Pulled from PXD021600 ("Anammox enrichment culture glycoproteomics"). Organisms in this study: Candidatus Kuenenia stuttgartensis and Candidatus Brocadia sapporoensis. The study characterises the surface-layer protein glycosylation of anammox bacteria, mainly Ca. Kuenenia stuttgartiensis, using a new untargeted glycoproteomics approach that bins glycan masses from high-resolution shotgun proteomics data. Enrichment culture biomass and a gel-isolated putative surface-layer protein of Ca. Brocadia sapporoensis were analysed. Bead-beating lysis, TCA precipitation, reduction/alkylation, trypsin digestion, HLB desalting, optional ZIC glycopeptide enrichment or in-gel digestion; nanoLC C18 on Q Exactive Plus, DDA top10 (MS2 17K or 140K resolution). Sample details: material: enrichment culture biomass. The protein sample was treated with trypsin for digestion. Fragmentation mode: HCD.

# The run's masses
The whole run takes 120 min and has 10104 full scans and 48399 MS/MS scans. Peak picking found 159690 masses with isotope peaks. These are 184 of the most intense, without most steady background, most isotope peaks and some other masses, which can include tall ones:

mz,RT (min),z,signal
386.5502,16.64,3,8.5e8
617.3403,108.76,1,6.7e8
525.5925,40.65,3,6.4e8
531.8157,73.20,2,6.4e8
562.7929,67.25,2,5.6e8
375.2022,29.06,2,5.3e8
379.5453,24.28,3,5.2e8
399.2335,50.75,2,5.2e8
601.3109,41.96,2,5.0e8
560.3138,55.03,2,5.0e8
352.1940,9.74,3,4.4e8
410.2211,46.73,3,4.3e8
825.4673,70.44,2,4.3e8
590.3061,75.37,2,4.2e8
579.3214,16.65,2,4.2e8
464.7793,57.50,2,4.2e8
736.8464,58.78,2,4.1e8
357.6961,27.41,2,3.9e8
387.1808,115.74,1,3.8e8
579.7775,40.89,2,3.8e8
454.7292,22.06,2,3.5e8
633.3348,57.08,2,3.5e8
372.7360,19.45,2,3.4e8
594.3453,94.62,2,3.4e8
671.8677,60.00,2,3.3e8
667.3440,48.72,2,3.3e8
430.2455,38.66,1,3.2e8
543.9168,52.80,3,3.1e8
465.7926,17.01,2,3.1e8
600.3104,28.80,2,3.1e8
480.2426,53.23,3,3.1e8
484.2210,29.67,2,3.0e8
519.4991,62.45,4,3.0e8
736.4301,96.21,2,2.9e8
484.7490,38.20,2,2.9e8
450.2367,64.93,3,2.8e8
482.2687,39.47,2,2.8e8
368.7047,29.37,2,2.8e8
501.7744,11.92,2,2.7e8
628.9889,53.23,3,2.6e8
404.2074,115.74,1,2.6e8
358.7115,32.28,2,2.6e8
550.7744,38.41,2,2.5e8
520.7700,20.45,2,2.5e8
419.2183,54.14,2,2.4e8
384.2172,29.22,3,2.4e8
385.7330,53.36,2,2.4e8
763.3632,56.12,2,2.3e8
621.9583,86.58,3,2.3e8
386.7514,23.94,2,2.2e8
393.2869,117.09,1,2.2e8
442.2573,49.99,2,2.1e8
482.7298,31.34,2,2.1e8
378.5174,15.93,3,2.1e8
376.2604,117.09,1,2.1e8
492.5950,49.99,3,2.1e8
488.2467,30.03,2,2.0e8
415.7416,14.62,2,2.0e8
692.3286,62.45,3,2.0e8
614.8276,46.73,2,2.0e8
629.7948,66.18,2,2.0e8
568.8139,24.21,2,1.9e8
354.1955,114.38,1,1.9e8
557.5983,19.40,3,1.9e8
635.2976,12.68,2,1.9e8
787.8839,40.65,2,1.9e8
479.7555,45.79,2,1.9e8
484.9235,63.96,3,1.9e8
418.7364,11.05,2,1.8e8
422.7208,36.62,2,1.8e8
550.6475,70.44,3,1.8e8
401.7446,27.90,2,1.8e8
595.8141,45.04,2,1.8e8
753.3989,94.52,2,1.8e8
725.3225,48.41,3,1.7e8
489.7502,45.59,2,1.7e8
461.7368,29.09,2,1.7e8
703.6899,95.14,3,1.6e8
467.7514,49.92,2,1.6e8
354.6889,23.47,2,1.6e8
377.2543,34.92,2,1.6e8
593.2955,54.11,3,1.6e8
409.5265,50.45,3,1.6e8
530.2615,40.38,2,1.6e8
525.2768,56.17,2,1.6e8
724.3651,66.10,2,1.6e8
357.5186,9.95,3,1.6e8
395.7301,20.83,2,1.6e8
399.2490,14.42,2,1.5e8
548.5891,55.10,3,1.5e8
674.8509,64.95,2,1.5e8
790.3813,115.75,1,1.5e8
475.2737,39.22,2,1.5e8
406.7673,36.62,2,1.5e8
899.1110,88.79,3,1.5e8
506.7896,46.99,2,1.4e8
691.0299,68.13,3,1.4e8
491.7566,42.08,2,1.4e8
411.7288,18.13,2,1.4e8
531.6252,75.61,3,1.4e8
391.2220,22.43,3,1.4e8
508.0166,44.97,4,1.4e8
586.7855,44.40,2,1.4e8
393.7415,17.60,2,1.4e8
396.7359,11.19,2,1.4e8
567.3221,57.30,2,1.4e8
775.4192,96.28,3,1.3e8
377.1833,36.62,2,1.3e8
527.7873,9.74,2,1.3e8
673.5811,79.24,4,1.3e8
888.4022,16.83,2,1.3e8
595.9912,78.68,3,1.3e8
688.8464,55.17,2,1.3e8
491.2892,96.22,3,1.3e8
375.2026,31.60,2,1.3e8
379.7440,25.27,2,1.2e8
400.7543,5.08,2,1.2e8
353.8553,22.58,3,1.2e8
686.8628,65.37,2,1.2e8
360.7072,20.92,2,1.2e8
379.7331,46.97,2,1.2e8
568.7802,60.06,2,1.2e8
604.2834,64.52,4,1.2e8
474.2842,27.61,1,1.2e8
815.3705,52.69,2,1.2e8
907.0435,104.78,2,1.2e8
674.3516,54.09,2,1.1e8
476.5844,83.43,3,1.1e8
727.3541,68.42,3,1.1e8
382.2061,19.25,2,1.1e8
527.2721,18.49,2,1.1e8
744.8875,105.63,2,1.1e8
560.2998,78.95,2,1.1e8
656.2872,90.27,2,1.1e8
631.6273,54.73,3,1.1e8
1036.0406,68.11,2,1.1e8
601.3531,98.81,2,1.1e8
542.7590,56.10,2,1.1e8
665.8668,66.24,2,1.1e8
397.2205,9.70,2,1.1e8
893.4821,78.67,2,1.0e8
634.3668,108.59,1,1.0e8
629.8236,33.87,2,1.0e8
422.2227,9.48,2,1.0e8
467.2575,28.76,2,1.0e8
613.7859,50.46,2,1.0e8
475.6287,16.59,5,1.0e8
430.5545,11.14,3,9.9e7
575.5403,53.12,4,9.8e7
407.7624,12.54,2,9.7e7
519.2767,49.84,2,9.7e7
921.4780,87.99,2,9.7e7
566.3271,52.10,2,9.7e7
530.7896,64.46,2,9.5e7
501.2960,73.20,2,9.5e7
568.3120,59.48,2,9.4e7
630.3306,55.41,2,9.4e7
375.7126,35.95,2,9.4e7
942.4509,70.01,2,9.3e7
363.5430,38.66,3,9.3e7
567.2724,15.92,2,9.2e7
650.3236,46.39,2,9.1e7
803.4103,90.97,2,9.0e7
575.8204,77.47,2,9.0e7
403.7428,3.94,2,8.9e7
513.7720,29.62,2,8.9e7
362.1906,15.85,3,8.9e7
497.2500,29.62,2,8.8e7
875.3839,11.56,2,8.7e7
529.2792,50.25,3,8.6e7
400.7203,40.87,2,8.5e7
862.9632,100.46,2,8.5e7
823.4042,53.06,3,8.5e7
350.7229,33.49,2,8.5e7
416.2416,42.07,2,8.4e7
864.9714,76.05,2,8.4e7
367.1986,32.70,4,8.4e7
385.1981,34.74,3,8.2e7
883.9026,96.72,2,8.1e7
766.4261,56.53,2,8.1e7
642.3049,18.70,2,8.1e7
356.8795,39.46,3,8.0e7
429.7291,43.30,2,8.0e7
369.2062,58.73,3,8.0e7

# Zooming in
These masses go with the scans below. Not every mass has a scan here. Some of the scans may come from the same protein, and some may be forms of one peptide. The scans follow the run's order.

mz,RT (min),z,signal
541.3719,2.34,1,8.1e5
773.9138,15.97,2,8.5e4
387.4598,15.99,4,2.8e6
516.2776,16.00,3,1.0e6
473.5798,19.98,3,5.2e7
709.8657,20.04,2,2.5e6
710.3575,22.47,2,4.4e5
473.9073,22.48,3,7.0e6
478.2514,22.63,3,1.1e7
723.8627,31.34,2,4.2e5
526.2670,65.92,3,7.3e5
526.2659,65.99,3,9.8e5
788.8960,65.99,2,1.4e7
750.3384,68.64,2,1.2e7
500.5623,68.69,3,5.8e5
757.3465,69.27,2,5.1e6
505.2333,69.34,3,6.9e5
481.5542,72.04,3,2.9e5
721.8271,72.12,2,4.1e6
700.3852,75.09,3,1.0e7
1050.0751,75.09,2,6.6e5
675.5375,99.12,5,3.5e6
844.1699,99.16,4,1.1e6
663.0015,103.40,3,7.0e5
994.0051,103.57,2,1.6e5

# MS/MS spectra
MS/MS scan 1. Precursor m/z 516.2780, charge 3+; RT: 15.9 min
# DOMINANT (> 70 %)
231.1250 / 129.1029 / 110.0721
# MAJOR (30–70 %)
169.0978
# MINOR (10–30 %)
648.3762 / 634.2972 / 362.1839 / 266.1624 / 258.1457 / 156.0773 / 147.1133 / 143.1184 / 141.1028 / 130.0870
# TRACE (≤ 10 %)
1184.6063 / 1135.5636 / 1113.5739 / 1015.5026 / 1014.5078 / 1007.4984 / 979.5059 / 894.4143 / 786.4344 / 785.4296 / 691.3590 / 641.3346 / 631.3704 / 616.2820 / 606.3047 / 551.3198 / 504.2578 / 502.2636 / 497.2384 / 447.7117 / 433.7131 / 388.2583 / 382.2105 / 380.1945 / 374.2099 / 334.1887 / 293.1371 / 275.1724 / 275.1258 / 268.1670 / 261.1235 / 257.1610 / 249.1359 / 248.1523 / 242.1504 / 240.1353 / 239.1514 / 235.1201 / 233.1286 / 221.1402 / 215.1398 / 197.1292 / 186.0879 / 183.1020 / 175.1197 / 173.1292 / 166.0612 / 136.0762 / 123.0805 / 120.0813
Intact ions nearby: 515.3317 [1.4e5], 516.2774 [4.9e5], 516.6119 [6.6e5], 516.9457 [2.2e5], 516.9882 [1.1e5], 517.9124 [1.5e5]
Peptide call: KHPAVNDHPYLQK 99%
Peak labels: 147.1133 y1 | 275.1724 y2 | 388.2583 y3 | 551.3198 y4 | 648.3762 y5 | 785.4296 y6 | 1014.5078 y8 | 1113.5739 y9 | 1184.6063 y10 | 641.3346 y11²⁺ | 266.1624 b2 | 129.1029 y1-H2O | 130.0870 y1-NH3 | 257.1610 y2-H2O | 258.1457 y2-NH3 | 248.1523 b2-H2O | 249.1359 b2-NH3 | 268.1670 internal PAV | 374.2099 internal PYL | 382.2105 internal PAVN | 497.2384 internal PAVND | 634.2972 internal PAVNDH | 110.0721 immonium H | 136.0762 immonium Y | 1015.5026 y8 M+1

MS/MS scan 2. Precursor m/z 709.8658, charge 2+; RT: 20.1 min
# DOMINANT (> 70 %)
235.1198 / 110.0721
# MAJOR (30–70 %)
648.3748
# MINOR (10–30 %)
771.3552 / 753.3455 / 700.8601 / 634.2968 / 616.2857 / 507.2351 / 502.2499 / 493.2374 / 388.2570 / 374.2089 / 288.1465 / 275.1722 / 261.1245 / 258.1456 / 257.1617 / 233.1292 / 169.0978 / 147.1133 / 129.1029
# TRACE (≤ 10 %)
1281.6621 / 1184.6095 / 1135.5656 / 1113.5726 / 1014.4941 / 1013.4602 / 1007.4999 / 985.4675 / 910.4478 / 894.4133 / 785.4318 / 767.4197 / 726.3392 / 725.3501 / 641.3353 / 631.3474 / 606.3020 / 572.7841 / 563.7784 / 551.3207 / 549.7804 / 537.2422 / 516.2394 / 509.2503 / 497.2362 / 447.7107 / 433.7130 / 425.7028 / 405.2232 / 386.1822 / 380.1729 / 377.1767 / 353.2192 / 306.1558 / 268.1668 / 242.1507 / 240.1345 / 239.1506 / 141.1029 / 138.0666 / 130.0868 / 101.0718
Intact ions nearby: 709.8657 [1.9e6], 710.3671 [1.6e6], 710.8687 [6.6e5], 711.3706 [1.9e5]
Compared with scan 1, the neutral mass is about 128.10 Da lighter. The peaks in common include that scan's y3, y4, y5, y6, y8, y9, y10 and y11²⁺.
Peptide call: HPAVNDHPYLQK 99%
Peak labels: 147.1133 y1 | 275.1722 y2 | 388.2570 y3 | 551.3207 y4 | 648.3748 y5 | 785.4318 y6 | 1014.4941 y8 | 1113.5726 y9 | 1184.6095 y10 | 1281.6621 y11 | 641.3353 y11²⁺ | 235.1198 b2 | 306.1558 b3 | 405.2232 b4 | 634.2968 b6 | 771.3552 b7 | 386.1822 b7²⁺ | 516.2394 b9²⁺ | 572.7841 b10²⁺ | 129.1029 y1-H2O | 130.0868 y1-NH3 | 257.1617 y2-H2O | 258.1456 y2-NH3 | 631.3474 y5-NH3 | 288.1465 b3-H2O | 616.2857 b6-H2O | 753.3455 b7-H2O | 377.1767 b7-H2O²⁺ | 425.7028 b8-H2O²⁺ | 1013.4602 b9-H2O | 507.2351 b9-H2O²⁺ | 563.7784 b10-H2O²⁺ | 606.3020 a6 | 700.8601 p-H2O²⁺ | 141.1029 internal PA-CO | 169.0978 internal PA | 233.1292 internal PY-CO | 242.1507 internal LQ | 261.1245 internal PY | 268.1668 internal PAV | 374.2089 internal PYL | 497.2362 internal PAVND | 101.0718 immonium Q | 110.0721 immonium H

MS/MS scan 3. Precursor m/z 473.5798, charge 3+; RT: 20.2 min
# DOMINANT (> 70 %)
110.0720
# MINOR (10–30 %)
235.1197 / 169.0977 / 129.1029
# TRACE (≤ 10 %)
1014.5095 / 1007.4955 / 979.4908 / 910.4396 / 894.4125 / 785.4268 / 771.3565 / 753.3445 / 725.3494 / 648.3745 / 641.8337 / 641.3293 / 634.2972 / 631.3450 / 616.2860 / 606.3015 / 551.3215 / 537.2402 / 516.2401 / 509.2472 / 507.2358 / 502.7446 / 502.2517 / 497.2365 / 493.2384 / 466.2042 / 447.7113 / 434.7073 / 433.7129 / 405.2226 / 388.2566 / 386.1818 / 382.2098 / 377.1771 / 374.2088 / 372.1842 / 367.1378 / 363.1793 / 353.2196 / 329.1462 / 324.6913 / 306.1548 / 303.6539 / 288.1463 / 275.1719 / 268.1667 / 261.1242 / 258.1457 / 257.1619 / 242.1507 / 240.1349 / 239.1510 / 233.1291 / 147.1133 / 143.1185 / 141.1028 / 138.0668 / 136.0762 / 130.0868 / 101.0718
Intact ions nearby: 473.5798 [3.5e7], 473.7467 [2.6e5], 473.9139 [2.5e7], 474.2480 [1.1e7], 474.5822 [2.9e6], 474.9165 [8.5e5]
The same neutral mass as scan 2, at another charge and at about the same time. Recurring here: that scan's y1, y2, y3, y4, y5, y6, y8 and y11²⁺.
Peptide call: HPAVNDHPYLQK 99%
Peak labels: 147.1133 y1 | 275.1719 y2 | 388.2566 y3 | 551.3215 y4 | 648.3745 y5 | 324.6913 y5²⁺ | 785.4268 y6 | 1014.5095 y8 | 641.3293 y11²⁺ | 235.1197 b2 | 306.1548 b3 | 405.2226 b4 | 634.2972 b6 | 771.3565 b7 | 386.1818 b7²⁺ | 434.7073 b8²⁺ | 516.2401 b9²⁺ | 129.1029 y1-H2O | 130.0868 y1-NH3 | 257.1619 y2-H2O | 258.1457 y2-NH3 | 631.3450 y5-NH3 | 288.1463 b3-H2O | 616.2860 b6-H2O | 753.3445 b7-H2O | 377.1771 b7-H2O²⁺ | 507.2358 b9-H2O²⁺ | 606.3015 a6 | 141.1028 internal PA-CO | 169.0977 internal PA | 233.1291 internal PY-CO | 242.1507 internal LQ | 261.1242 internal PY | 268.1667 internal PAV | 329.1462 internal VND | 367.1378 internal NDH | 374.2088 internal PYL | 382.2098 internal PAVN | 466.2042 internal VNDH | 497.2365 internal PAVND | 101.0718 immonium Q | 110.0720 immonium H | 136.0762 immonium Y | 641.8337 y11²⁺ M+1

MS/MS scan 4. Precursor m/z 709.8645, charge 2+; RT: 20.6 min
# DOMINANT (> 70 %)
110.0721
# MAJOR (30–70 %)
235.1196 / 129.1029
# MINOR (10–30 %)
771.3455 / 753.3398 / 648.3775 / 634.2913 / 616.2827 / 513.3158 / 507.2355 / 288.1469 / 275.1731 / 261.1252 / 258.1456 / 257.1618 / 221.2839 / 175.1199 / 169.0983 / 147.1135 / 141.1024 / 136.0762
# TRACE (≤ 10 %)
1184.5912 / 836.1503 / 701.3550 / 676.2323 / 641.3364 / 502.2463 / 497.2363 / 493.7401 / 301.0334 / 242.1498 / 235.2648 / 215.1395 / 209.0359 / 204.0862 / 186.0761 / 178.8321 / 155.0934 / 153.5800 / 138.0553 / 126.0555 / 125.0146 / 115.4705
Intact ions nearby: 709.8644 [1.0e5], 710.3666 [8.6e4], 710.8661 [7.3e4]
The same precursor as scan 2 and at about the same time. Recurring here: that scan's b2, b6, b7, y1, y2, y5, y10 and y11²⁺.
Peptide call: HPAVNDHPYLQK 99%
Peak labels: 147.1135 y1 | 275.1731 y2 | 648.3775 y5 | 1184.5912 y10 | 641.3364 y11²⁺ | 235.1196 b2 | 634.2913 b6 | 771.3455 b7 | 129.1029 y1-H2O | 257.1618 y2-H2O | 258.1456 y2-NH3 | 288.1469 b3-H2O | 502.2463 b5-NH3 | 616.2827 b6-H2O | 753.3398 b7-H2O | 507.2355 b9-H2O²⁺ | 701.3550 p-NH3²⁺ | 141.1024 internal PA-CO | 169.0983 internal PA | 242.1498 internal LQ | 261.1252 internal PY | 497.2363 internal PAVND | 110.0721 immonium H | 136.0762 immonium Y

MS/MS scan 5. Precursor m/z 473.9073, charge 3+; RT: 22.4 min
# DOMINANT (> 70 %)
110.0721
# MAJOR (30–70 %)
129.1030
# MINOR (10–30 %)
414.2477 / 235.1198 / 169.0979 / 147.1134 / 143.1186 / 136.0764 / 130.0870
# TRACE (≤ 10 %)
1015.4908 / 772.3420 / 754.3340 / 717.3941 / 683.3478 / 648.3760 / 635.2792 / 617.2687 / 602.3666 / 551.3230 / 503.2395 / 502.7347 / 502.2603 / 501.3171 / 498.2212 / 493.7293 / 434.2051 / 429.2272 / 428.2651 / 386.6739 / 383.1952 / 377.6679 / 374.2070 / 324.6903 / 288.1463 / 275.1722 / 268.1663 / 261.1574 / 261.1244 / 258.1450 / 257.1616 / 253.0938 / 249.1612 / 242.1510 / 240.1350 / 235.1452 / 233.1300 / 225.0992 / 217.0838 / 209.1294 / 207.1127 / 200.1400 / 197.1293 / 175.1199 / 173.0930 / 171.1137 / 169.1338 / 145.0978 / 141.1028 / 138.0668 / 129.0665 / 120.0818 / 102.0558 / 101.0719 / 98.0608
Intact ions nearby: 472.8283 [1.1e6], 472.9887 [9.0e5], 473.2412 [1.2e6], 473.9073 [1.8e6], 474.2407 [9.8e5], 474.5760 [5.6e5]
Against scan 3, this peptide measures about 0.98 Da heavier. Recurring here: scan 3's b2, y1, y2, y4, y5 and y5²⁺. Moved by the same mass, divided by the ion's charge: scan 3's b6 to 635.2792, b7 to 772.3420, b7²⁺ to 386.6739, y8 to 1015.4908.
Peptide call: HPAVN[Deamidated]DHPYLQK 98%
Peak labels: 147.1134 y1 | 275.1722 y2 | 551.3230 y4 | 648.3760 y5 | 324.6903 y5²⁺ | 1015.4908 y8 | 235.1198 b2 | 635.2792 b6 | 772.3420 b7 | 386.6739 b7²⁺ | 129.1030 y1-H2O | 130.0870 y1-NH3 | 257.1616 y2-H2O | 258.1450 y2-NH3 | 288.1463 b3-H2O | 617.2687 b6-H2O | 754.3340 b7-H2O | 377.6679 b7-H2O²⁺ | 141.1028 internal PA-CO | 143.1186 internal AV-CO | 169.0979 internal PA | 171.1137 internal AV | 225.0992 internal DH-CO | 233.1300 internal PY-CO | 242.1510 internal LQ | 253.0938 internal DH | 261.1244 internal PY | 268.1663 internal PAV | 374.2070 internal PYL | 383.1952 internal PAVN[Deamidated] | 498.2212 internal PAVN[Deamidated]D | 101.0719 immonium Q | 110.0721 immonium H | 136.0764 immonium Y

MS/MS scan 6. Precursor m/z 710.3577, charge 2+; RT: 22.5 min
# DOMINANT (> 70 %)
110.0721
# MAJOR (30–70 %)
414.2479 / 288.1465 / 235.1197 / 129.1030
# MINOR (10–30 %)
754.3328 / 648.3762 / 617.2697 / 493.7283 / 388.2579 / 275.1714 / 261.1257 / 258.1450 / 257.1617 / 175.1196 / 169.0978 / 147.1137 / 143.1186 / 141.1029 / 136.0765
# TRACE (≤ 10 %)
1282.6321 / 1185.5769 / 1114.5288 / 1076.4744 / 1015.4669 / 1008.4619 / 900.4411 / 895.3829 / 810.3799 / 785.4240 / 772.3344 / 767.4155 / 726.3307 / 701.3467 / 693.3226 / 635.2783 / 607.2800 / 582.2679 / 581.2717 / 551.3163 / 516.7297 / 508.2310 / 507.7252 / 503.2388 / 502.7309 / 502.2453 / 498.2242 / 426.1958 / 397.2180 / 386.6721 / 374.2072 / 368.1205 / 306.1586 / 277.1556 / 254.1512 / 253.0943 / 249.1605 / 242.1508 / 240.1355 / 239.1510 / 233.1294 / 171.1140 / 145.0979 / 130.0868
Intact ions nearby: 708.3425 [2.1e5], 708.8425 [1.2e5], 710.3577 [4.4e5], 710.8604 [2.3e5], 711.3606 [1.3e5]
The same neutral mass as scan 5, at another charge and at about the same time. Shared peaks include that scan's b2, b6, b7, b7²⁺, y1, y2, y4 and y5.
Peptide call: HPAVN[Deamidated]DHPYLQK 98%
Peak labels: 147.1137 y1 | 275.1714 y2 | 388.2579 y3 | 551.3163 y4 | 648.3762 y5 | 785.4240 y6 | 900.4411 y7 | 1015.4669 y8 | 1185.5769 y10 | 1282.6321 y11 | 235.1197 b2 | 306.1586 b3 | 635.2783 b6 | 772.3344 b7 | 386.6721 b7²⁺ | 516.7297 b9²⁺ | 129.1030 y1-H2O | 130.0868 y1-NH3 | 257.1617 y2-H2O | 258.1450 y2-NH3 | 288.1465 b3-H2O | 502.2453 b5-H2O | 617.2697 b6-H2O | 754.3328 b7-H2O | 426.1958 b8-H2O²⁺ | 507.7252 b9-H2O²⁺ | 607.2800 a6 | 701.3467 p-H2O²⁺ | 141.1029 internal PA-CO | 143.1186 internal AV-CO | 169.0978 internal PA | 171.1140 internal AV | 233.1294 internal PY-CO | 242.1508 internal LQ | 249.1605 internal YL-CO | 253.0943 internal DH | 261.1257 internal PY | 277.1556 internal YL | 368.1205 internal N[Deamidated]DH | 374.2072 internal PYL | 110.0721 immonium H | 136.0765 immonium Y | 508.2310 b9-H2O²⁺ M+1

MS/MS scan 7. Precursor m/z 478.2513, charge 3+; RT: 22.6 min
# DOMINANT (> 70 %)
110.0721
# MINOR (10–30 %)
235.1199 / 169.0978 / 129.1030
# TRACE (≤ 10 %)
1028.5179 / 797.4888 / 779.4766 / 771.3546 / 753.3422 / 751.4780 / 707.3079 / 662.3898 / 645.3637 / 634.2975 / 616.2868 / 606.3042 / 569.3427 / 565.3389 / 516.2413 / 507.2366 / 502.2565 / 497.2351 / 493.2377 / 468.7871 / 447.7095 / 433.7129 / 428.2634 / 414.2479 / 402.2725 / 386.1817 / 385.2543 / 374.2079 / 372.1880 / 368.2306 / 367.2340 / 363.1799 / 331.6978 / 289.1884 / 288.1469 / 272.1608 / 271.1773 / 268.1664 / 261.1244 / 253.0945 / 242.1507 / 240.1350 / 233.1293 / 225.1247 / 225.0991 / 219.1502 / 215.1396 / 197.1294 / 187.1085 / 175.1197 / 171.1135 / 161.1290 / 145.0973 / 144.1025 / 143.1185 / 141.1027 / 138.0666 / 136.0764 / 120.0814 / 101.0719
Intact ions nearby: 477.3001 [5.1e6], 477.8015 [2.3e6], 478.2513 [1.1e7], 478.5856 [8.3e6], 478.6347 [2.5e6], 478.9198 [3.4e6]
Peptide call: no confident match

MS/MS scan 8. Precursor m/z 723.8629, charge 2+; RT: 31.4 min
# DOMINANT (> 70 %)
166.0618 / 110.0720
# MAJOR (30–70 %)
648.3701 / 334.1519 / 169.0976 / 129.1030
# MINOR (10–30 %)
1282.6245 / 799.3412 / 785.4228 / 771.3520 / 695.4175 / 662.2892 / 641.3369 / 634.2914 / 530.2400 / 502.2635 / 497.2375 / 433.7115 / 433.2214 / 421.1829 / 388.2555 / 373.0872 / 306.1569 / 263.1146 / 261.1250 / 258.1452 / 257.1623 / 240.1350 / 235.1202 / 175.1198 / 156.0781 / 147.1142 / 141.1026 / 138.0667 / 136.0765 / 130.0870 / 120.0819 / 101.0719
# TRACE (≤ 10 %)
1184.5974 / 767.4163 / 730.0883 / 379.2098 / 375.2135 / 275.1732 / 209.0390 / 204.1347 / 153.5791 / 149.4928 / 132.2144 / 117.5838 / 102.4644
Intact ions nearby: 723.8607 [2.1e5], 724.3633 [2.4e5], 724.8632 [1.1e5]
Against scan 3, this peptide measures about 27.99 Da heavier. Recurring here: that scan's y1, y2, y3, y5, y6 and y11²⁺. Moved by the same mass: scan 3's b2 to 263.1146, b3 to 334.1519, b4 to 433.2214, b6 to 662.2892, b7 to 799.3412.
Peptide call: [Formyl]-HPAVNDHPYLQK 90%
Peak labels: 147.1142 y1 | 275.1732 y2 | 388.2555 y3 | 648.3701 y5 | 785.4228 y6 | 1184.5974 y10 | 641.3369 y11²⁺ | 166.0618 b1 | 263.1146 b2 | 334.1519 b3 | 433.2214 b4 | 662.2892 b6 | 799.3412 b7 | 530.2400 b9²⁺ | 129.1030 y1-H2O | 130.0870 y1-NH3 | 257.1623 y2-H2O | 258.1452 y2-NH3 | 138.0667 a1 | 235.1202 a2 | 306.1569 a3 | 634.2914 a6 | 771.3520 a7 | 141.1026 internal PA-CO | 169.0976 internal PA | 261.1250 internal PY | 497.2375 internal PAVND | 502.2635 internal PYLQ | 101.0719 immonium Q | 110.0720 immonium H | 136.0765 immonium Y

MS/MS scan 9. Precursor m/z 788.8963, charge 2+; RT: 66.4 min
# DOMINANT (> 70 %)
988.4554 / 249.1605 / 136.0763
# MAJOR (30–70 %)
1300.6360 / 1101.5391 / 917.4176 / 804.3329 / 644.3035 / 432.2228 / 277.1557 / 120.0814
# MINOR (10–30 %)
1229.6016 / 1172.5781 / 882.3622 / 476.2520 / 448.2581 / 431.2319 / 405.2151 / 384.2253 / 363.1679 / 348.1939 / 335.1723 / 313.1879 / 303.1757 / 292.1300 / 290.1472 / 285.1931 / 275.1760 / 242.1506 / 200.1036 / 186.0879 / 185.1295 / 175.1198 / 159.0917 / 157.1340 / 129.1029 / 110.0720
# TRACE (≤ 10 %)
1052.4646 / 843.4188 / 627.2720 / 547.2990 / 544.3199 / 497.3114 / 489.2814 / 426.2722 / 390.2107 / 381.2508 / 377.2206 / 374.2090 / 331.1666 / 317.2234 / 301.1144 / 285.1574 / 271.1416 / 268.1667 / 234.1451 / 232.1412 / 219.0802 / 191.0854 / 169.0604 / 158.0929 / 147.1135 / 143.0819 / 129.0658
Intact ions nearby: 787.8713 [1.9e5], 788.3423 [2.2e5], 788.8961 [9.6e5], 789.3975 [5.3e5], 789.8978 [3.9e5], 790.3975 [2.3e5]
Peptide call: YLAGAIAIC[Carbamidomethyl]PDEAGR 99%
Peak labels: 175.1198 y1 | 232.1412 y2 | 303.1757 y3 | 432.2228 y4 | 644.3035 y6 | 804.3329 y7 | 917.4176 y8 | 988.4554 y9 | 1101.5391 y10 | 1172.5781 y11 | 1229.6016 y12 | 1300.6360 y13 | 277.1557 b2 | 348.1939 b3 | 405.2151 b4 | 476.2520 b5 | 158.0929 y1-NH3 | 627.2720 y6-NH3 | 249.1605 a2 | 377.2206 a4 | 448.2581 a5 | 129.0658 internal AG | 157.1340 internal LA-CO | 185.1295 internal LA | 200.1036 internal AGA | 242.1506 internal LAG | 313.1879 internal LAGA | 136.0763 immonium Y

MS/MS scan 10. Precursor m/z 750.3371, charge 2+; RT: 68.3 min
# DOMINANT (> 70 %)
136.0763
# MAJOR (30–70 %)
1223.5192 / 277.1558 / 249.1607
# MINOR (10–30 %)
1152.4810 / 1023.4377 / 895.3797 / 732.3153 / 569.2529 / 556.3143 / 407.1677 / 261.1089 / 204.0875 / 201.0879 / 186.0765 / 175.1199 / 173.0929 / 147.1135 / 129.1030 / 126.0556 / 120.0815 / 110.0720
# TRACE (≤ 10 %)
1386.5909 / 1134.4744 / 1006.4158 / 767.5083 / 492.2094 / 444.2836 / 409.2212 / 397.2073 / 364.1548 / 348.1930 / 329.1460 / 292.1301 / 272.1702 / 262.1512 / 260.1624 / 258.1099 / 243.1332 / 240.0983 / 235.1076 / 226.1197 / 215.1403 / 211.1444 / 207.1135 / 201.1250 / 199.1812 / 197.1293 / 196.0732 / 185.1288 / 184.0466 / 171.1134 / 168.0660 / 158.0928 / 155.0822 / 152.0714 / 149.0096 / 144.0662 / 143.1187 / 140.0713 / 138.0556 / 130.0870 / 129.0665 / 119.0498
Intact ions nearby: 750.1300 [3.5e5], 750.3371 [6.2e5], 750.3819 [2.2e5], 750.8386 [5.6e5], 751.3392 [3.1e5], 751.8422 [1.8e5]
Peptide call: LYAEQYYC[Carbamidomethyl]FSR 99%
Peak labels: 175.1199 y1 | 262.1512 y2 | 409.2212 y3 | 569.2529 y4 | 732.3153 y5 | 895.3797 y6 | 1023.4377 y7 | 1152.4810 y8 | 1223.5192 y9 | 1386.5909 y10 | 277.1558 b2 | 348.1930 b3 | 158.0928 y1-NH3 | 1006.4158 y7-NH3 | 1134.4744 y8-H2O | 249.1607 a2 | 173.0929 internal AE-CO | 201.0879 internal AE | 207.1135 internal YA-CO | 235.1076 internal YA | 240.0983 internal EQ-H2O | 258.1099 internal EQ | 292.1301 internal QY | 329.1460 internal AEQ | 492.2094 internal YAEQ | 120.0815 immonium F | 136.0763 immonium Y

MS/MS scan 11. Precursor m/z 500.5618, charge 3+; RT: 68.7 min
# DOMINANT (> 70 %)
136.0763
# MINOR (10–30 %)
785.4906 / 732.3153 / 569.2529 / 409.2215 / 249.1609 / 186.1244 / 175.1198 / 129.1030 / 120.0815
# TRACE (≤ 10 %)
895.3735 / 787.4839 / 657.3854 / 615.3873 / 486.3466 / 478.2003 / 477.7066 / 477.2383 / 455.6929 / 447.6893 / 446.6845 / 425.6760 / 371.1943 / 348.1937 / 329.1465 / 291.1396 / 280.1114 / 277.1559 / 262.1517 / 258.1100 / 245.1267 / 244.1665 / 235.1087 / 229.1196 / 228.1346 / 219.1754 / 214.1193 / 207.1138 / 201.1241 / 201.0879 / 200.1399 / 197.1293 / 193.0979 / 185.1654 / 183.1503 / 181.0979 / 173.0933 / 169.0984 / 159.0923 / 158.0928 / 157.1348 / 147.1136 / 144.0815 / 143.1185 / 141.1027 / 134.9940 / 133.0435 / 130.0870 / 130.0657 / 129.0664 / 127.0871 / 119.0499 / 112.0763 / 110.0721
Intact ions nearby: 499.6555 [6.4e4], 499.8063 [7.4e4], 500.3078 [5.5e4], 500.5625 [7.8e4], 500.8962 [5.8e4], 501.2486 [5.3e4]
The same neutral mass as scan 10, at another charge and at about the same time. Recurring here: scan 10's b2, b3, y1, y2, y3, y4, y5 and y6.
Peptide call: LYAEQYYC[Carbamidomethyl]FSR 99%
Peak labels: 175.1198 y1 | 262.1517 y2 | 409.2215 y3 | 569.2529 y4 | 732.3153 y5 | 895.3735 y6 | 277.1559 b2 | 348.1937 b3 | 477.2383 b4 | 158.0928 y1-NH3 | 245.1267 y2-NH3 | 249.1609 a2 | 173.0933 internal AE-CO | 201.0879 internal AE | 207.1138 internal YA-CO | 235.1087 internal YA | 258.1100 internal EQ | 329.1465 internal AEQ | 120.0815 immonium F | 133.0435 immonium C(cam) | 136.0763 immonium Y

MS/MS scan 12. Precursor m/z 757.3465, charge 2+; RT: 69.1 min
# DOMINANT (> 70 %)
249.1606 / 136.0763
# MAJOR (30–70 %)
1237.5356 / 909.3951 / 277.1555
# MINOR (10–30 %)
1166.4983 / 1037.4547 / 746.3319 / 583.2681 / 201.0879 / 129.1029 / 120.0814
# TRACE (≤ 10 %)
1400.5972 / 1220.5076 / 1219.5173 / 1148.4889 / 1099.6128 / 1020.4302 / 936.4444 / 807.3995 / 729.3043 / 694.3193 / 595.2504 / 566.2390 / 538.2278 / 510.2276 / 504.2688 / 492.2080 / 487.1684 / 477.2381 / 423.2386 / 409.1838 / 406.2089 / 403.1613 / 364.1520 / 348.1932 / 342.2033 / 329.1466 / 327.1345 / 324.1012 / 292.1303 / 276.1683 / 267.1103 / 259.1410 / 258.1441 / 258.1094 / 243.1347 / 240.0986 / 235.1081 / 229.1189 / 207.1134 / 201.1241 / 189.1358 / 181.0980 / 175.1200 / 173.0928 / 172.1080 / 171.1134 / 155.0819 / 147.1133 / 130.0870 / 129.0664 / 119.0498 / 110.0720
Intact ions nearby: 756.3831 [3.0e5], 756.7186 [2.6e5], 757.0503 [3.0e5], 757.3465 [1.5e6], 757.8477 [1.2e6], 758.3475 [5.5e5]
Against scan 11, the neutral mass is about 14.01 Da heavier. Shared peaks include scan 11's b2, b3 and b4. Shifted by that mass: scan 11's y1 to 189.1358, y2 to 276.1683, y3 to 423.2386, y4 to 583.2681, y5 to 746.3319.
Peptide call: LYAEQYYC[Carbamidomethyl]FSR[Methyl] 90%
Peak labels: 189.1358 y1 | 276.1683 y2 | 423.2386 y3 | 583.2681 y4 | 746.3319 y5 | 909.3951 y6 | 1037.4547 y7 | 1166.4983 y8 | 1237.5356 y9 | 1400.5972 y10 | 277.1555 b2 | 348.1932 b3 | 477.2381 b4 | 172.1080 y1-NH3 | 406.2089 y3-NH3 | 566.2390 y4-NH3 | 729.3043 y5-NH3 | 1020.4302 y7-NH3 | 510.2276 y7-H2O²⁺ | 1148.4889 y8-H2O | 1219.5173 y9-H2O | 1220.5076 b9-H2O | 249.1606 a2 | 173.0928 internal AE-CO | 201.0879 internal AE | 207.1134 internal YA-CO | 235.1081 internal YA | 240.0986 internal EQ-H2O | 258.1094 internal EQ | 292.1303 internal QY | 324.1012 internal YC[Carbamidomethyl] | 327.1345 internal YY | 329.1466 internal AEQ | 364.1520 internal YAE | 487.1684 internal YYC[Carbamidomethyl] | 492.2080 internal YAEQ | 120.0814 immonium F | 136.0763 immonium Y

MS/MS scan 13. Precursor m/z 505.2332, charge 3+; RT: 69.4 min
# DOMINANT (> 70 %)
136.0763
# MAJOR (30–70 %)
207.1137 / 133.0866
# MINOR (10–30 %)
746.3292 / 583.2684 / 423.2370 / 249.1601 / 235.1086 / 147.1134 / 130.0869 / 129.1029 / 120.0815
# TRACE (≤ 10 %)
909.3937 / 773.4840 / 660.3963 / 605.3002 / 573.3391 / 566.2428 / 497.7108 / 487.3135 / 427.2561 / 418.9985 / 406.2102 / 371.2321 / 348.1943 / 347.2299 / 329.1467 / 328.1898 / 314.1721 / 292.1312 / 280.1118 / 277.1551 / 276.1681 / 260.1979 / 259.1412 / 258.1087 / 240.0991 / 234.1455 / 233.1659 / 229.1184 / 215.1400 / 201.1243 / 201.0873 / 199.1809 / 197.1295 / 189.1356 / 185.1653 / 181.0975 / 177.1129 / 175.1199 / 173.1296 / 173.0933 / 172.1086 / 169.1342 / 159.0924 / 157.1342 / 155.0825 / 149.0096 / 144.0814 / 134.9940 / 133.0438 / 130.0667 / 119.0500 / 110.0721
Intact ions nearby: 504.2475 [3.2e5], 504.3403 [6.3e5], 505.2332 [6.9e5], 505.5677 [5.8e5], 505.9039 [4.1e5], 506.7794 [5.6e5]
The same neutral mass as scan 12, at another charge and at about the same time. Shared peaks include that scan's b2, b3, y1, y2, y3, y4, y5 and y6.
Peptide call: LYAEQYYC[Carbamidomethyl]FSR[Methyl] 90%
Peak labels: 189.1356 y1 | 276.1681 y2 | 423.2370 y3 | 583.2684 y4 | 746.3292 y5 | 909.3937 y6 | 277.1551 b2 | 348.1943 b3 | 605.3002 b5 | 172.1086 y1-NH3 | 406.2102 y3-NH3 | 566.2428 y4-NH3 | 259.1412 b2-H2O | 249.1601 a2 | 173.0933 internal AE-CO | 201.0873 internal AE | 207.1137 internal YA-CO | 235.1086 internal YA | 240.0991 internal EQ-H2O | 258.1087 internal EQ | 292.1312 internal QY | 329.1467 internal AEQ | 120.0815 immonium F | 133.0438 immonium C(cam) | 136.0763 immonium Y

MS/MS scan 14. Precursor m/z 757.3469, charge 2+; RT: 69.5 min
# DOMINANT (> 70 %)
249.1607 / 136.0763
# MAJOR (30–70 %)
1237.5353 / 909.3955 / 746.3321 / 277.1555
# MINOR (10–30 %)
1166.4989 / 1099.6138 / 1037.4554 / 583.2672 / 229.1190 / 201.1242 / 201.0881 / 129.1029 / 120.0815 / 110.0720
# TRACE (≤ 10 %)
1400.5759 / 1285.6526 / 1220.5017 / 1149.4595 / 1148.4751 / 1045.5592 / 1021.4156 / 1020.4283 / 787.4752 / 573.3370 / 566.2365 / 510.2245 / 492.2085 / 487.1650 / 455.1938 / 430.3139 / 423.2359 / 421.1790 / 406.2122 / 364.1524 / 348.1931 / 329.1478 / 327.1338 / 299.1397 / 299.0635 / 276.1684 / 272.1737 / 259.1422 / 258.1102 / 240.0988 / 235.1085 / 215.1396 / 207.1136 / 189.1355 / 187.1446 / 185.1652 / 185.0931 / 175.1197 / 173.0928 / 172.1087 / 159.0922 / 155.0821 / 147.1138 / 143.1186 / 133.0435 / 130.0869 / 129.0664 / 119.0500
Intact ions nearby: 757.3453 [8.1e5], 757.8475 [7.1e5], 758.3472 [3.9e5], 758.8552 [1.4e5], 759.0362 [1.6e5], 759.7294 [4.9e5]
The same precursor as scan 12 and at about the same time. Recurring here: that scan's y2, y3, y4, y5, y6, y7, y8 and y9.
Peptide call: LYAEQYYC[Carbamidomethyl]FSR[Methyl] 90%
Peak labels: 189.1355 y1 | 276.1684 y2 | 423.2359 y3 | 583.2672 y4 | 746.3321 y5 | 909.3955 y6 | 1037.4554 y7 | 1166.4989 y8 | 1237.5353 y9 | 277.1555 b2 | 348.1931 b3 | 172.1087 y1-NH3 | 406.2122 y3-NH3 | 566.2365 y4-NH3 | 1020.4283 y7-NH3 | 510.2245 y7-H2O²⁺ | 259.1422 b2-H2O | 1220.5017 b9-H2O | 249.1607 a2 | 173.0928 internal AE-CO | 201.0881 internal AE | 207.1136 internal YA-CO | 235.1085 internal YA | 240.0988 internal EQ-H2O | 258.1102 internal EQ | 299.1397 internal YY-CO | 327.1338 internal YY | 329.1478 internal AEQ | 364.1524 internal YAE | 455.1938 internal QYY | 487.1650 internal YYC[Carbamidomethyl] | 492.2085 internal YAEQ | 120.0815 immonium F | 133.0435 immonium C(cam) | 136.0763 immonium Y

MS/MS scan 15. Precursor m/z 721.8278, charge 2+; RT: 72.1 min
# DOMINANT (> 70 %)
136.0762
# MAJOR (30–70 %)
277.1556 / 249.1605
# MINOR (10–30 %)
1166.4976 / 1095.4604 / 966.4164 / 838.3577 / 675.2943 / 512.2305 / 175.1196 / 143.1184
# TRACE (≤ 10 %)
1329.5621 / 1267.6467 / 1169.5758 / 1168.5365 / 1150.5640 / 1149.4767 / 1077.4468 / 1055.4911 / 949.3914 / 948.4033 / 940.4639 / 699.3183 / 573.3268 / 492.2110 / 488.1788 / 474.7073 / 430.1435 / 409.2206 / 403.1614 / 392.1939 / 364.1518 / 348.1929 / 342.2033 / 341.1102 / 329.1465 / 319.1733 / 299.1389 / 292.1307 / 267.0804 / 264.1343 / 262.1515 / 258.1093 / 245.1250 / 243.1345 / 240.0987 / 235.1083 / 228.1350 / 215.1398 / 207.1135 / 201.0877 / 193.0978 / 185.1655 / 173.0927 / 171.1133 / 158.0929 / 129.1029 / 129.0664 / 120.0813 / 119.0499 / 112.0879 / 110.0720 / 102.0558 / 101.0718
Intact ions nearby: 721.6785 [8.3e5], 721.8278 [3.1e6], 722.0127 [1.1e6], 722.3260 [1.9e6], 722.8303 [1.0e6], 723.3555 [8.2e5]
Compared with scan 10, this peptide measures about 57.02 Da lighter. Recurring here: that scan's b2, b3, y1, y2 and y3. Moved by the same mass: scan 10's y4 to 512.2305, y5 to 675.2943, y6 to 838.3577, y7 to 966.4164, y8 to 1095.4604.
Peptide call: LYAEQYYCFSR 99%
Peak labels: 175.1196 y1 | 262.1515 y2 | 409.2206 y3 | 512.2305 y4 | 675.2943 y5 | 838.3577 y6 | 966.4164 y7 | 1095.4604 y8 | 1166.4976 y9 | 1329.5621 y10 | 277.1556 b2 | 348.1929 b3 | 158.0929 y1-NH3 | 245.1250 y2-NH3 | 392.1939 y3-NH3 | 329.1465 y5-H2O²⁺ | 948.4033 y7-H2O | 949.3914 y7-NH3 | 474.7073 y7-H2O²⁺ | 1077.4468 y8-H2O | 1149.4767 y9-NH3 | 249.1605 a2 | 173.0927 internal AE-CO | 201.0877 internal AE | 207.1135 internal YA-CO | 235.1083 internal YA | 240.0987 internal EQ-H2O | 258.1093 internal EQ | 264.1343 internal QY-CO | 267.0804 internal YC | 292.1307 internal QY | 364.1518 internal YAE | 430.1435 internal YYC | 492.2110 internal YAEQ | 101.0718 immonium Q | 102.0558 immonium E | 112.0879 immonium R-NH3 | 120.0813 immonium F | 136.0762 immonium Y

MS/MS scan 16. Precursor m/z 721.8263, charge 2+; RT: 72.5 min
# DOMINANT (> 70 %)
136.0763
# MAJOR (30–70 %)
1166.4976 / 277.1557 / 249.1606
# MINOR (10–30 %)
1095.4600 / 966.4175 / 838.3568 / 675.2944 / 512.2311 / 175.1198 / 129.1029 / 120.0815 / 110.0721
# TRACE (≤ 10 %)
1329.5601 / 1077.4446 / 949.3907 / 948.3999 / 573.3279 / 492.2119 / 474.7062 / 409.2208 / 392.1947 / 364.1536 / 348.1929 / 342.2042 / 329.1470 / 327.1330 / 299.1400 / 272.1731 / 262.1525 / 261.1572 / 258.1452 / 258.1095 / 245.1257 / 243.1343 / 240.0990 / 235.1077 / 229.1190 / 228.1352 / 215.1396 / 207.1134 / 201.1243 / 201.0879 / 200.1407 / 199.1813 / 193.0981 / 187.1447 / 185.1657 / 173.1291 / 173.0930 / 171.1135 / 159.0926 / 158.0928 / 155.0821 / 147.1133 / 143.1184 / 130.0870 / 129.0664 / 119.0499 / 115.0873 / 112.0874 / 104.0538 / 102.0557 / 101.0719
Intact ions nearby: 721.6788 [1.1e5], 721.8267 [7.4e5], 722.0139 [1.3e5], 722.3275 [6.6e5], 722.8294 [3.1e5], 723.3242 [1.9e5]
The same precursor as scan 15 and at about the same time. Recurring here: that scan's y3, y4, y5, y6, y7, y8, y9 and y10.
Peptide call: LYAEQYYCFSR 99%
Peak labels: 175.1198 y1 | 262.1525 y2 | 409.2208 y3 | 512.2311 y4 | 675.2944 y5 | 838.3568 y6 | 966.4175 y7 | 1095.4600 y8 | 1166.4976 y9 | 1329.5601 y10 | 277.1557 b2 | 348.1929 b3 | 158.0928 y1-NH3 | 245.1257 y2-NH3 | 392.1947 y3-NH3 | 329.1470 y5-H2O²⁺ | 948.3999 y7-H2O | 949.3907 y7-NH3 | 474.7062 y7-H2O²⁺ | 1077.4446 y8-H2O | 249.1606 a2 | 173.0930 internal AE-CO | 201.0879 internal AE | 207.1134 internal YA-CO | 235.1077 internal YA | 240.0990 internal EQ-H2O | 258.1095 internal EQ | 299.1400 internal YY-CO | 327.1330 internal YY | 364.1536 internal YAE | 492.2119 internal YAEQ | 101.0719 immonium Q | 102.0557 immonium E | 112.0874 immonium R-NH3 | 120.0815 immonium F | 136.0763 immonium Y

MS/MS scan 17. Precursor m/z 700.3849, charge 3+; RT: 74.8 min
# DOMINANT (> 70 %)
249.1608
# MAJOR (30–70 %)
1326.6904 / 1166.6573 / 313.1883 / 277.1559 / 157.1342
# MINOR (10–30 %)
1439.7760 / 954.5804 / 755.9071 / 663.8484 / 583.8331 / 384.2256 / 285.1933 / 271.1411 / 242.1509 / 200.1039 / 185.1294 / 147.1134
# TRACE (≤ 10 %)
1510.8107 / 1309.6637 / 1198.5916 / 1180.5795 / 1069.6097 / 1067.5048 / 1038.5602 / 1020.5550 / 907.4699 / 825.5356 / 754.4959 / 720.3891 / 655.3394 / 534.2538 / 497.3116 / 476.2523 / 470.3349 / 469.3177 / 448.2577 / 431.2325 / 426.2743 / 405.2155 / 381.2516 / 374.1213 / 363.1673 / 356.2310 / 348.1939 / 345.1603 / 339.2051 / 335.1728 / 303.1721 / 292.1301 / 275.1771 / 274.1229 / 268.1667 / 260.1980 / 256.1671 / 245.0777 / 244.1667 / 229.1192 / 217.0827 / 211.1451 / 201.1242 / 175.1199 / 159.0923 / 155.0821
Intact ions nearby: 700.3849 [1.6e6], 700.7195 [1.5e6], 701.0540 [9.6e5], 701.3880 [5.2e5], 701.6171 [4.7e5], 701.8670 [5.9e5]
Compared with scan 9, the neutral mass is about 522.35 Da heavier. Recurring here: scan 9's b2, b3, b4 and b5. Moved by the same mass: scan 9's y2 to 754.4959 (y7 here), y3 to 825.5356 (y8 here), y4 to 954.5804 (y9 here), y6 to 1166.6573 (y11 here), y7 to 1326.6904 (y12 here).
Peptide call: YLAGAIAIC[Carbamidomethyl]PDEAGRAPLIK 99%
Peak labels: 147.1134 y1 | 260.1980 y2 | 470.3349 y4 | 754.4959 y7 | 825.5356 y8 | 954.5804 y9 | 1069.6097 y10 | 1166.6573 y11 | 583.8331 y11²⁺ | 1326.6904 y12 | 663.8484 y12²⁺ | 1439.7760 y13 | 720.3891 y13²⁺ | 1510.8107 y14 | 755.9071 y14²⁺ | 277.1559 b2 | 348.1939 b3 | 405.2155 b4 | 476.2523 b5 | 1309.6637 y12-NH3 | 655.3394 y12-NH3²⁺ | 249.1608 a2 | 448.2577 a5 | 157.1342 internal LA-CO | 185.1294 internal LA | 200.1039 internal AGA | 211.1451 internal PL | 217.0827 internal DE-CO | 242.1509 internal LAG | 245.0777 internal DE | 256.1671 internal AIA | 274.1229 internal IC[Carbamidomethyl] | 313.1883 internal LAGA | 345.1603 internal AIC[Carbamidomethyl]

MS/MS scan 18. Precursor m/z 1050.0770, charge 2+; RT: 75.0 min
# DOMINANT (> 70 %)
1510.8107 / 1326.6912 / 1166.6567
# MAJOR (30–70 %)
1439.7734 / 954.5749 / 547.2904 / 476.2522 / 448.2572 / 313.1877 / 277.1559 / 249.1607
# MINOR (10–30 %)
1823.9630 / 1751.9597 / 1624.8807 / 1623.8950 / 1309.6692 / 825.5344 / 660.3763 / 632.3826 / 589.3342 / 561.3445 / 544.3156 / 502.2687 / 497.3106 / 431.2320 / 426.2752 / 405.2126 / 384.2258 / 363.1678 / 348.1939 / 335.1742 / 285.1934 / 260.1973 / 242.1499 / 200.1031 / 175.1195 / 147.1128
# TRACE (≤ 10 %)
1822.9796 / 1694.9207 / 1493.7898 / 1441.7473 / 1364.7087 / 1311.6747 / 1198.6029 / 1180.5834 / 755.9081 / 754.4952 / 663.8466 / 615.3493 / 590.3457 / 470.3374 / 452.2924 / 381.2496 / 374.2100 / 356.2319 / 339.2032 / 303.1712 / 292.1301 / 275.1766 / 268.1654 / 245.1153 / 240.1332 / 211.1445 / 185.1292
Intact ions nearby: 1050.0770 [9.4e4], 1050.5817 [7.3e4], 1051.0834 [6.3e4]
Same neutral mass as scan 17, in a different charge state and at about the same time. Shared peaks include scan 17's y8, y9, y11, y12, y12²⁺, y13, y14 and y14²⁺.
Peptide call: YLAGAIAIC[Carbamidomethyl]PDEAGRAPLIK 99%
Peak labels: 147.1128 y1 | 260.1973 y2 | 470.3374 y4 | 754.4952 y7 | 825.5344 y8 | 954.5749 y9 | 1166.6567 y11 | 1326.6912 y12 | 663.8466 y12²⁺ | 1439.7734 y13 | 1510.8107 y14 | 755.9081 y14²⁺ | 1623.8950 y15 | 1694.9207 y16 | 1751.9597 y17 | 1822.9796 y18 | 277.1559 b2 | 348.1939 b3 | 405.2126 b4 | 476.2522 b5 | 589.3342 b6 | 660.3763 b7 | 1309.6692 y12-NH3 | 1493.7898 y14-NH3 | 249.1607 a2 | 448.2572 a5 | 561.3445 a6 | 632.3826 a7 | 185.1292 internal LA | 200.1031 internal AGA | 211.1445 internal PL | 242.1499 internal LAG | 313.1877 internal LAGA

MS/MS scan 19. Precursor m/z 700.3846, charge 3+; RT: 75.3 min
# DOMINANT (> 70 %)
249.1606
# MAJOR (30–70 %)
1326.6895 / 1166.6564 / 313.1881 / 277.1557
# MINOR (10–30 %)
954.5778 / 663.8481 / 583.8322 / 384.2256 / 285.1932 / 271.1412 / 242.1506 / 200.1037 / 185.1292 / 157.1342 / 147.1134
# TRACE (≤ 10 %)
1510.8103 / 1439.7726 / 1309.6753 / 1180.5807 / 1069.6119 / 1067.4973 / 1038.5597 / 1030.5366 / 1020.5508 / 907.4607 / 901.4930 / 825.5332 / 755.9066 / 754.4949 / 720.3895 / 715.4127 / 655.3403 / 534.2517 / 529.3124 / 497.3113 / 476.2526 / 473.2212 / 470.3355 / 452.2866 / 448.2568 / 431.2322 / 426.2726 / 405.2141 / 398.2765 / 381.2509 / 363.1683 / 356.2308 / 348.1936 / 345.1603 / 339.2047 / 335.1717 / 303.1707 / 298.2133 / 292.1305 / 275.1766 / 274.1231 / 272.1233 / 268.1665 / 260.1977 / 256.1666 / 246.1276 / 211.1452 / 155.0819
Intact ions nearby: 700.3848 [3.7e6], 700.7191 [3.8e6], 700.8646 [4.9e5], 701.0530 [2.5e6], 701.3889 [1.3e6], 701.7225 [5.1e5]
Same precursor as scan 17 and at about the same time. The peaks in common include that scan's y11, y11²⁺, y12, y12²⁺, y13, y13²⁺, y14 and y14²⁺.
Peptide call: YLAGAIAIC[Carbamidomethyl]PDEAGRAPLIK 99%
Peak labels: 147.1134 y1 | 260.1977 y2 | 470.3355 y4 | 754.4949 y7 | 825.5332 y8 | 954.5778 y9 | 1069.6119 y10 | 1166.6564 y11 | 583.8322 y11²⁺ | 1326.6895 y12 | 663.8481 y12²⁺ | 1439.7726 y13 | 720.3895 y13²⁺ | 1510.8103 y14 | 755.9066 y14²⁺ | 277.1557 b2 | 348.1936 b3 | 405.2141 b4 | 476.2526 b5 | 1030.5366 b10 | 655.3403 y12-NH3²⁺ | 249.1606 a2 | 448.2568 a5 | 157.1342 internal LA-CO | 185.1292 internal LA | 200.1037 internal AGA | 211.1452 internal PL | 242.1506 internal LAG | 246.1276 internal IC[Carbamidomethyl]-CO | 256.1666 internal AIA | 274.1231 internal IC[Carbamidomethyl] | 298.2133 internal IAI | 313.1881 internal LAGA | 345.1603 internal AIC[Carbamidomethyl]

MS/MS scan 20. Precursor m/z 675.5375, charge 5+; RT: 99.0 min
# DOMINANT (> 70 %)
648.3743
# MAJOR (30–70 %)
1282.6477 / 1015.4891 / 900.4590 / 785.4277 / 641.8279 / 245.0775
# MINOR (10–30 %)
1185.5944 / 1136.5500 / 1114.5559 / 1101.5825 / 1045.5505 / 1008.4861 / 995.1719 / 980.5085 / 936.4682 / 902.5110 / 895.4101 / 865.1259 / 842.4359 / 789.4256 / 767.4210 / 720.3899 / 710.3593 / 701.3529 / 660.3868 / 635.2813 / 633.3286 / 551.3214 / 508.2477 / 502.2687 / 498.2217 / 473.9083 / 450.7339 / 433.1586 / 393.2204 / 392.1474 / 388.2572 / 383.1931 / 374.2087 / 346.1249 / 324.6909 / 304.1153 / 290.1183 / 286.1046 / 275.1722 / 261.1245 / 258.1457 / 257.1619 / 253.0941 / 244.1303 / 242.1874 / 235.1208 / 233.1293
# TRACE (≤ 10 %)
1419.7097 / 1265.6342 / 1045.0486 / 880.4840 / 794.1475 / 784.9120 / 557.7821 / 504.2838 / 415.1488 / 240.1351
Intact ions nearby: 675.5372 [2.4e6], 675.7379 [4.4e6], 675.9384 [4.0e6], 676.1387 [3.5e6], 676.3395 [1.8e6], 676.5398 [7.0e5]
Relative to scan 6, this peptide measures about 1953.95 Da heavier. The peaks in common include that scan's y3, y4, y5, y6, y7, y8, y10 and y11.
Peptide call: AMSTDEFFDKLEAEVLKHPAVN[Deamidated]DHPYLQK 99%
Peak labels: 275.1722 y2 | 388.2572 y3 | 551.3214 y4 | 648.3743 y5 | 324.6909 y5²⁺ | 785.4277 y6 | 393.2204 y6²⁺ | 900.4590 y7 | 450.7339 y7²⁺ | 1015.4891 y8 | 508.2477 y8²⁺ | 1114.5559 y9 | 557.7821 y9²⁺ | 1185.5944 y10 | 1282.6477 y11 | 641.8279 y11²⁺ | 1419.7097 y12 | 710.3593 y12²⁺ | 473.9083 y12³⁺ | 880.4840 y15²⁺ | 1045.0486 y18²⁺ | 1101.5825 y19²⁺ | 995.1719 y25³⁺ | 290.1183 b3 | 257.1619 y2-H2O | 258.1457 y2-NH3 | 701.3529 y12-H2O²⁺ | 233.1293 internal PY-CO | 235.1208 internal HP | 242.1874 internal KL | 244.1303 internal DK | 245.0775 internal DE | 253.0941 internal DH | 261.1245 internal PY | 286.1046 internal STD-H2O | 304.1153 internal STD | 346.1249 internal TDE | 374.2087 internal PYL | 383.1931 internal PAVN[Deamidated] | 392.1474 internal DEF | 433.1586 internal STDE | 498.2217 internal PAVN[Deamidated]D | 502.2687 internal PYLQ | 504.2838 internal FDKL | 635.2813 internal PAVN[Deamidated]DH | 1045.5505 y18²⁺ M+1

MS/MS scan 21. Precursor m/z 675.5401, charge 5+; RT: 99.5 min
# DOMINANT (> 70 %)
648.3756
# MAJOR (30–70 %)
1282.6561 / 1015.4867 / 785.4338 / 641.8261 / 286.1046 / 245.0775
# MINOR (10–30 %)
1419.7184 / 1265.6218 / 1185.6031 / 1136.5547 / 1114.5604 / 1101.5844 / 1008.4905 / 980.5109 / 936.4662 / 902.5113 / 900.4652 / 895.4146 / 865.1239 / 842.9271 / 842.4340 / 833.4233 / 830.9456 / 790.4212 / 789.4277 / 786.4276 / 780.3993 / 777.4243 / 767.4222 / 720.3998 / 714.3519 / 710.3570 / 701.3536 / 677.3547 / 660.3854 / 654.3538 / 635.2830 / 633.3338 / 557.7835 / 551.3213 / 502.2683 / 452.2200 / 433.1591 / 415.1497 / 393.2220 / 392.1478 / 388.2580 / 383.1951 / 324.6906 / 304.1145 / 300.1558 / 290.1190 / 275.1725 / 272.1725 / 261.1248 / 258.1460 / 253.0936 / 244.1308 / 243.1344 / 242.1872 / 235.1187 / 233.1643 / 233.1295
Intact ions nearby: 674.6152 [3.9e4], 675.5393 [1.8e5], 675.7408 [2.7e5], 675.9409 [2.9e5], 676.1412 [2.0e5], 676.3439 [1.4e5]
Same precursor as scan 20 and at about the same time. Shared peaks include scan 20's y9, y9²⁺, y10, y11, y11²⁺, y12, y12²⁺ and y19²⁺.
Peptide call: AMSTDEFFDKLEAEVLKHPAVN[Deamidated]DHPYLQK 99%
Peak labels: 275.1725 y2 | 388.2580 y3 | 551.3213 y4 | 648.3756 y5 | 324.6906 y5²⁺ | 785.4338 y6 | 393.2220 y6²⁺ | 900.4652 y7 | 1015.4867 y8 | 1114.5604 y9 | 557.7835 y9²⁺ | 1185.6031 y10 | 1282.6561 y11 | 641.8261 y11²⁺ | 1419.7184 y12 | 710.3570 y12²⁺ | 830.9456 y14²⁺ | 980.5109 y17²⁺ | 1101.5844 y19²⁺ | 777.4243 y20³⁺ | 290.1190 b3 | 258.1460 y2-NH3 | 1265.6218 y11-NH3 | 701.3536 y12-H2O²⁺ | 233.1295 internal PY-CO | 235.1187 internal HP | 242.1872 internal KL | 243.1344 internal LE | 244.1308 internal DK | 245.0775 internal DE | 253.0936 internal DH | 261.1248 internal PY | 286.1046 internal STD-H2O | 300.1558 internal AEV | 304.1145 internal STD | 383.1951 internal PAVN[Deamidated] | 392.1478 internal DEF | 433.1591 internal STDE | 502.2683 internal PYLQ | 635.2830 internal PAVN[Deamidated]DH

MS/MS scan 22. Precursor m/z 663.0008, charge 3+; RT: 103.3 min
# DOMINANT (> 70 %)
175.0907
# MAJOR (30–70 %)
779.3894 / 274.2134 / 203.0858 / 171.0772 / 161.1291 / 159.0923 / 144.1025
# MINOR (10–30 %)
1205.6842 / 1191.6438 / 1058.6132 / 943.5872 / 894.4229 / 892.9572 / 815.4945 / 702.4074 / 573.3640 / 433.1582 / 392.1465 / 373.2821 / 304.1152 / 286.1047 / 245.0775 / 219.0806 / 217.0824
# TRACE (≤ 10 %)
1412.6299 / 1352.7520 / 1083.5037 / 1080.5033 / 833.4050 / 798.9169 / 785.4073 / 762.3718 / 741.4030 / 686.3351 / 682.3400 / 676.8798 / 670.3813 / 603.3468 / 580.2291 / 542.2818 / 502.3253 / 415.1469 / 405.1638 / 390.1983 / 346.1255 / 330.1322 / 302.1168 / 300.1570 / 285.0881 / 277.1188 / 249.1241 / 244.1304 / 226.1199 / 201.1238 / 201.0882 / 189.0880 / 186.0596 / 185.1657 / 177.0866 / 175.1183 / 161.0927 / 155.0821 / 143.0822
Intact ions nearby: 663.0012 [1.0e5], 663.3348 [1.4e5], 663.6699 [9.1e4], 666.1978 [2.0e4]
Peptide call: no reliable match

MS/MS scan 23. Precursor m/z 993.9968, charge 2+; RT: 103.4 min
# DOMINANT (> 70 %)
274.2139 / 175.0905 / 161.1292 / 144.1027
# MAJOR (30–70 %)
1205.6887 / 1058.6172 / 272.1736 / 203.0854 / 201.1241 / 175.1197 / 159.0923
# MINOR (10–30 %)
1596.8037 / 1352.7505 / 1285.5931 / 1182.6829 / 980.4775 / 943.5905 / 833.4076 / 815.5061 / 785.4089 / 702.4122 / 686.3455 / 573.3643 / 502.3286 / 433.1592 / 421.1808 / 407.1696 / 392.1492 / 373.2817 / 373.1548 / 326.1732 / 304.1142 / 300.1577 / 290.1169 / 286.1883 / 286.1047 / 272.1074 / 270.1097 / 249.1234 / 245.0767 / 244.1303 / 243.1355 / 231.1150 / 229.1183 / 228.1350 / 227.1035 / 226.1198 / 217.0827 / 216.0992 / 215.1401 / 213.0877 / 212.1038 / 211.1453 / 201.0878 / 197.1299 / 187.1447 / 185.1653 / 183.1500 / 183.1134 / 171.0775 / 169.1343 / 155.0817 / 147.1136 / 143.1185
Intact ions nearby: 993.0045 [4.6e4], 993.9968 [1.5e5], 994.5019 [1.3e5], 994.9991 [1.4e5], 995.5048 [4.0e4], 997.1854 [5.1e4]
Peptide call: unidentified

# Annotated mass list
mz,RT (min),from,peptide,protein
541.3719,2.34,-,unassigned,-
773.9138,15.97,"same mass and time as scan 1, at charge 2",KHPAVNDHPYLQK,pqqC
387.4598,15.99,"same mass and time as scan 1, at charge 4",KHPAVNDHPYLQK,pqqC
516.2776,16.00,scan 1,KHPAVNDHPYLQK,pqqC
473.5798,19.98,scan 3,HPAVNDHPYLQK,pqqC
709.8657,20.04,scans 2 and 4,HPAVNDHPYLQK,pqqC
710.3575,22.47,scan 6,HPAVN[Deamidated]DHPYLQK,pqqC
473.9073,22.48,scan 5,HPAVN[Deamidated]DHPYLQK,pqqC
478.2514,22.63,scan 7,unassigned,-
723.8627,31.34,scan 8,[Formyl]-HPAVNDHPYLQK,pqqC
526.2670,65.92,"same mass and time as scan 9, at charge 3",YLAGAIAIC[Carbamidomethyl]PDEAGR,pqqC
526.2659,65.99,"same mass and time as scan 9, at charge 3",YLAGAIAIC[Carbamidomethyl]PDEAGR,pqqC
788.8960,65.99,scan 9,YLAGAIAIC[Carbamidomethyl]PDEAGR,pqqC
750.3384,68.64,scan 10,LYAEQYYC[Carbamidomethyl]FSR,pqqC
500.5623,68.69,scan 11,LYAEQYYC[Carbamidomethyl]FSR,pqqC
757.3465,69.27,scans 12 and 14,LYAEQYYC[Carbamidomethyl]FSR[Methyl],pqqC
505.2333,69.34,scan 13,LYAEQYYC[Carbamidomethyl]FSR[Methyl],pqqC
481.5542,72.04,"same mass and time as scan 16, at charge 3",LYAEQYYCFSR,pqqC
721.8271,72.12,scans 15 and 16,LYAEQYYCFSR,pqqC
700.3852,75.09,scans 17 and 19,YLAGAIAIC[Carbamidomethyl]PDEAGRAPLIK,pqqC
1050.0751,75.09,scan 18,YLAGAIAIC[Carbamidomethyl]PDEAGRAPLIK,pqqC
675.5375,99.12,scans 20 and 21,AMSTDEFFDKLEAEVLKHPAVN[Deamidated]DHPYLQK,pqqC
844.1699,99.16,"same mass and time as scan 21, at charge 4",AMSTDEFFDKLEAEVLKHPAVN[Deamidated]DHPYLQK,pqqC
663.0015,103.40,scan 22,unassigned,-
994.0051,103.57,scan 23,unassigned,-

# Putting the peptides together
- Scans 1, 2, 3, 4, 5, 6, 8, 9, 10, 11, 12, 13, 14, 15, 16, 17, 18, 19, 20 and 21: 6 peptides of Putative PQQ biosynthesis protein C (pqqC, Q1PYI1, Kuenenia stuttgartiensis). These scans cover residues 2-30, 42-52 and 57-76 of its 236 residues.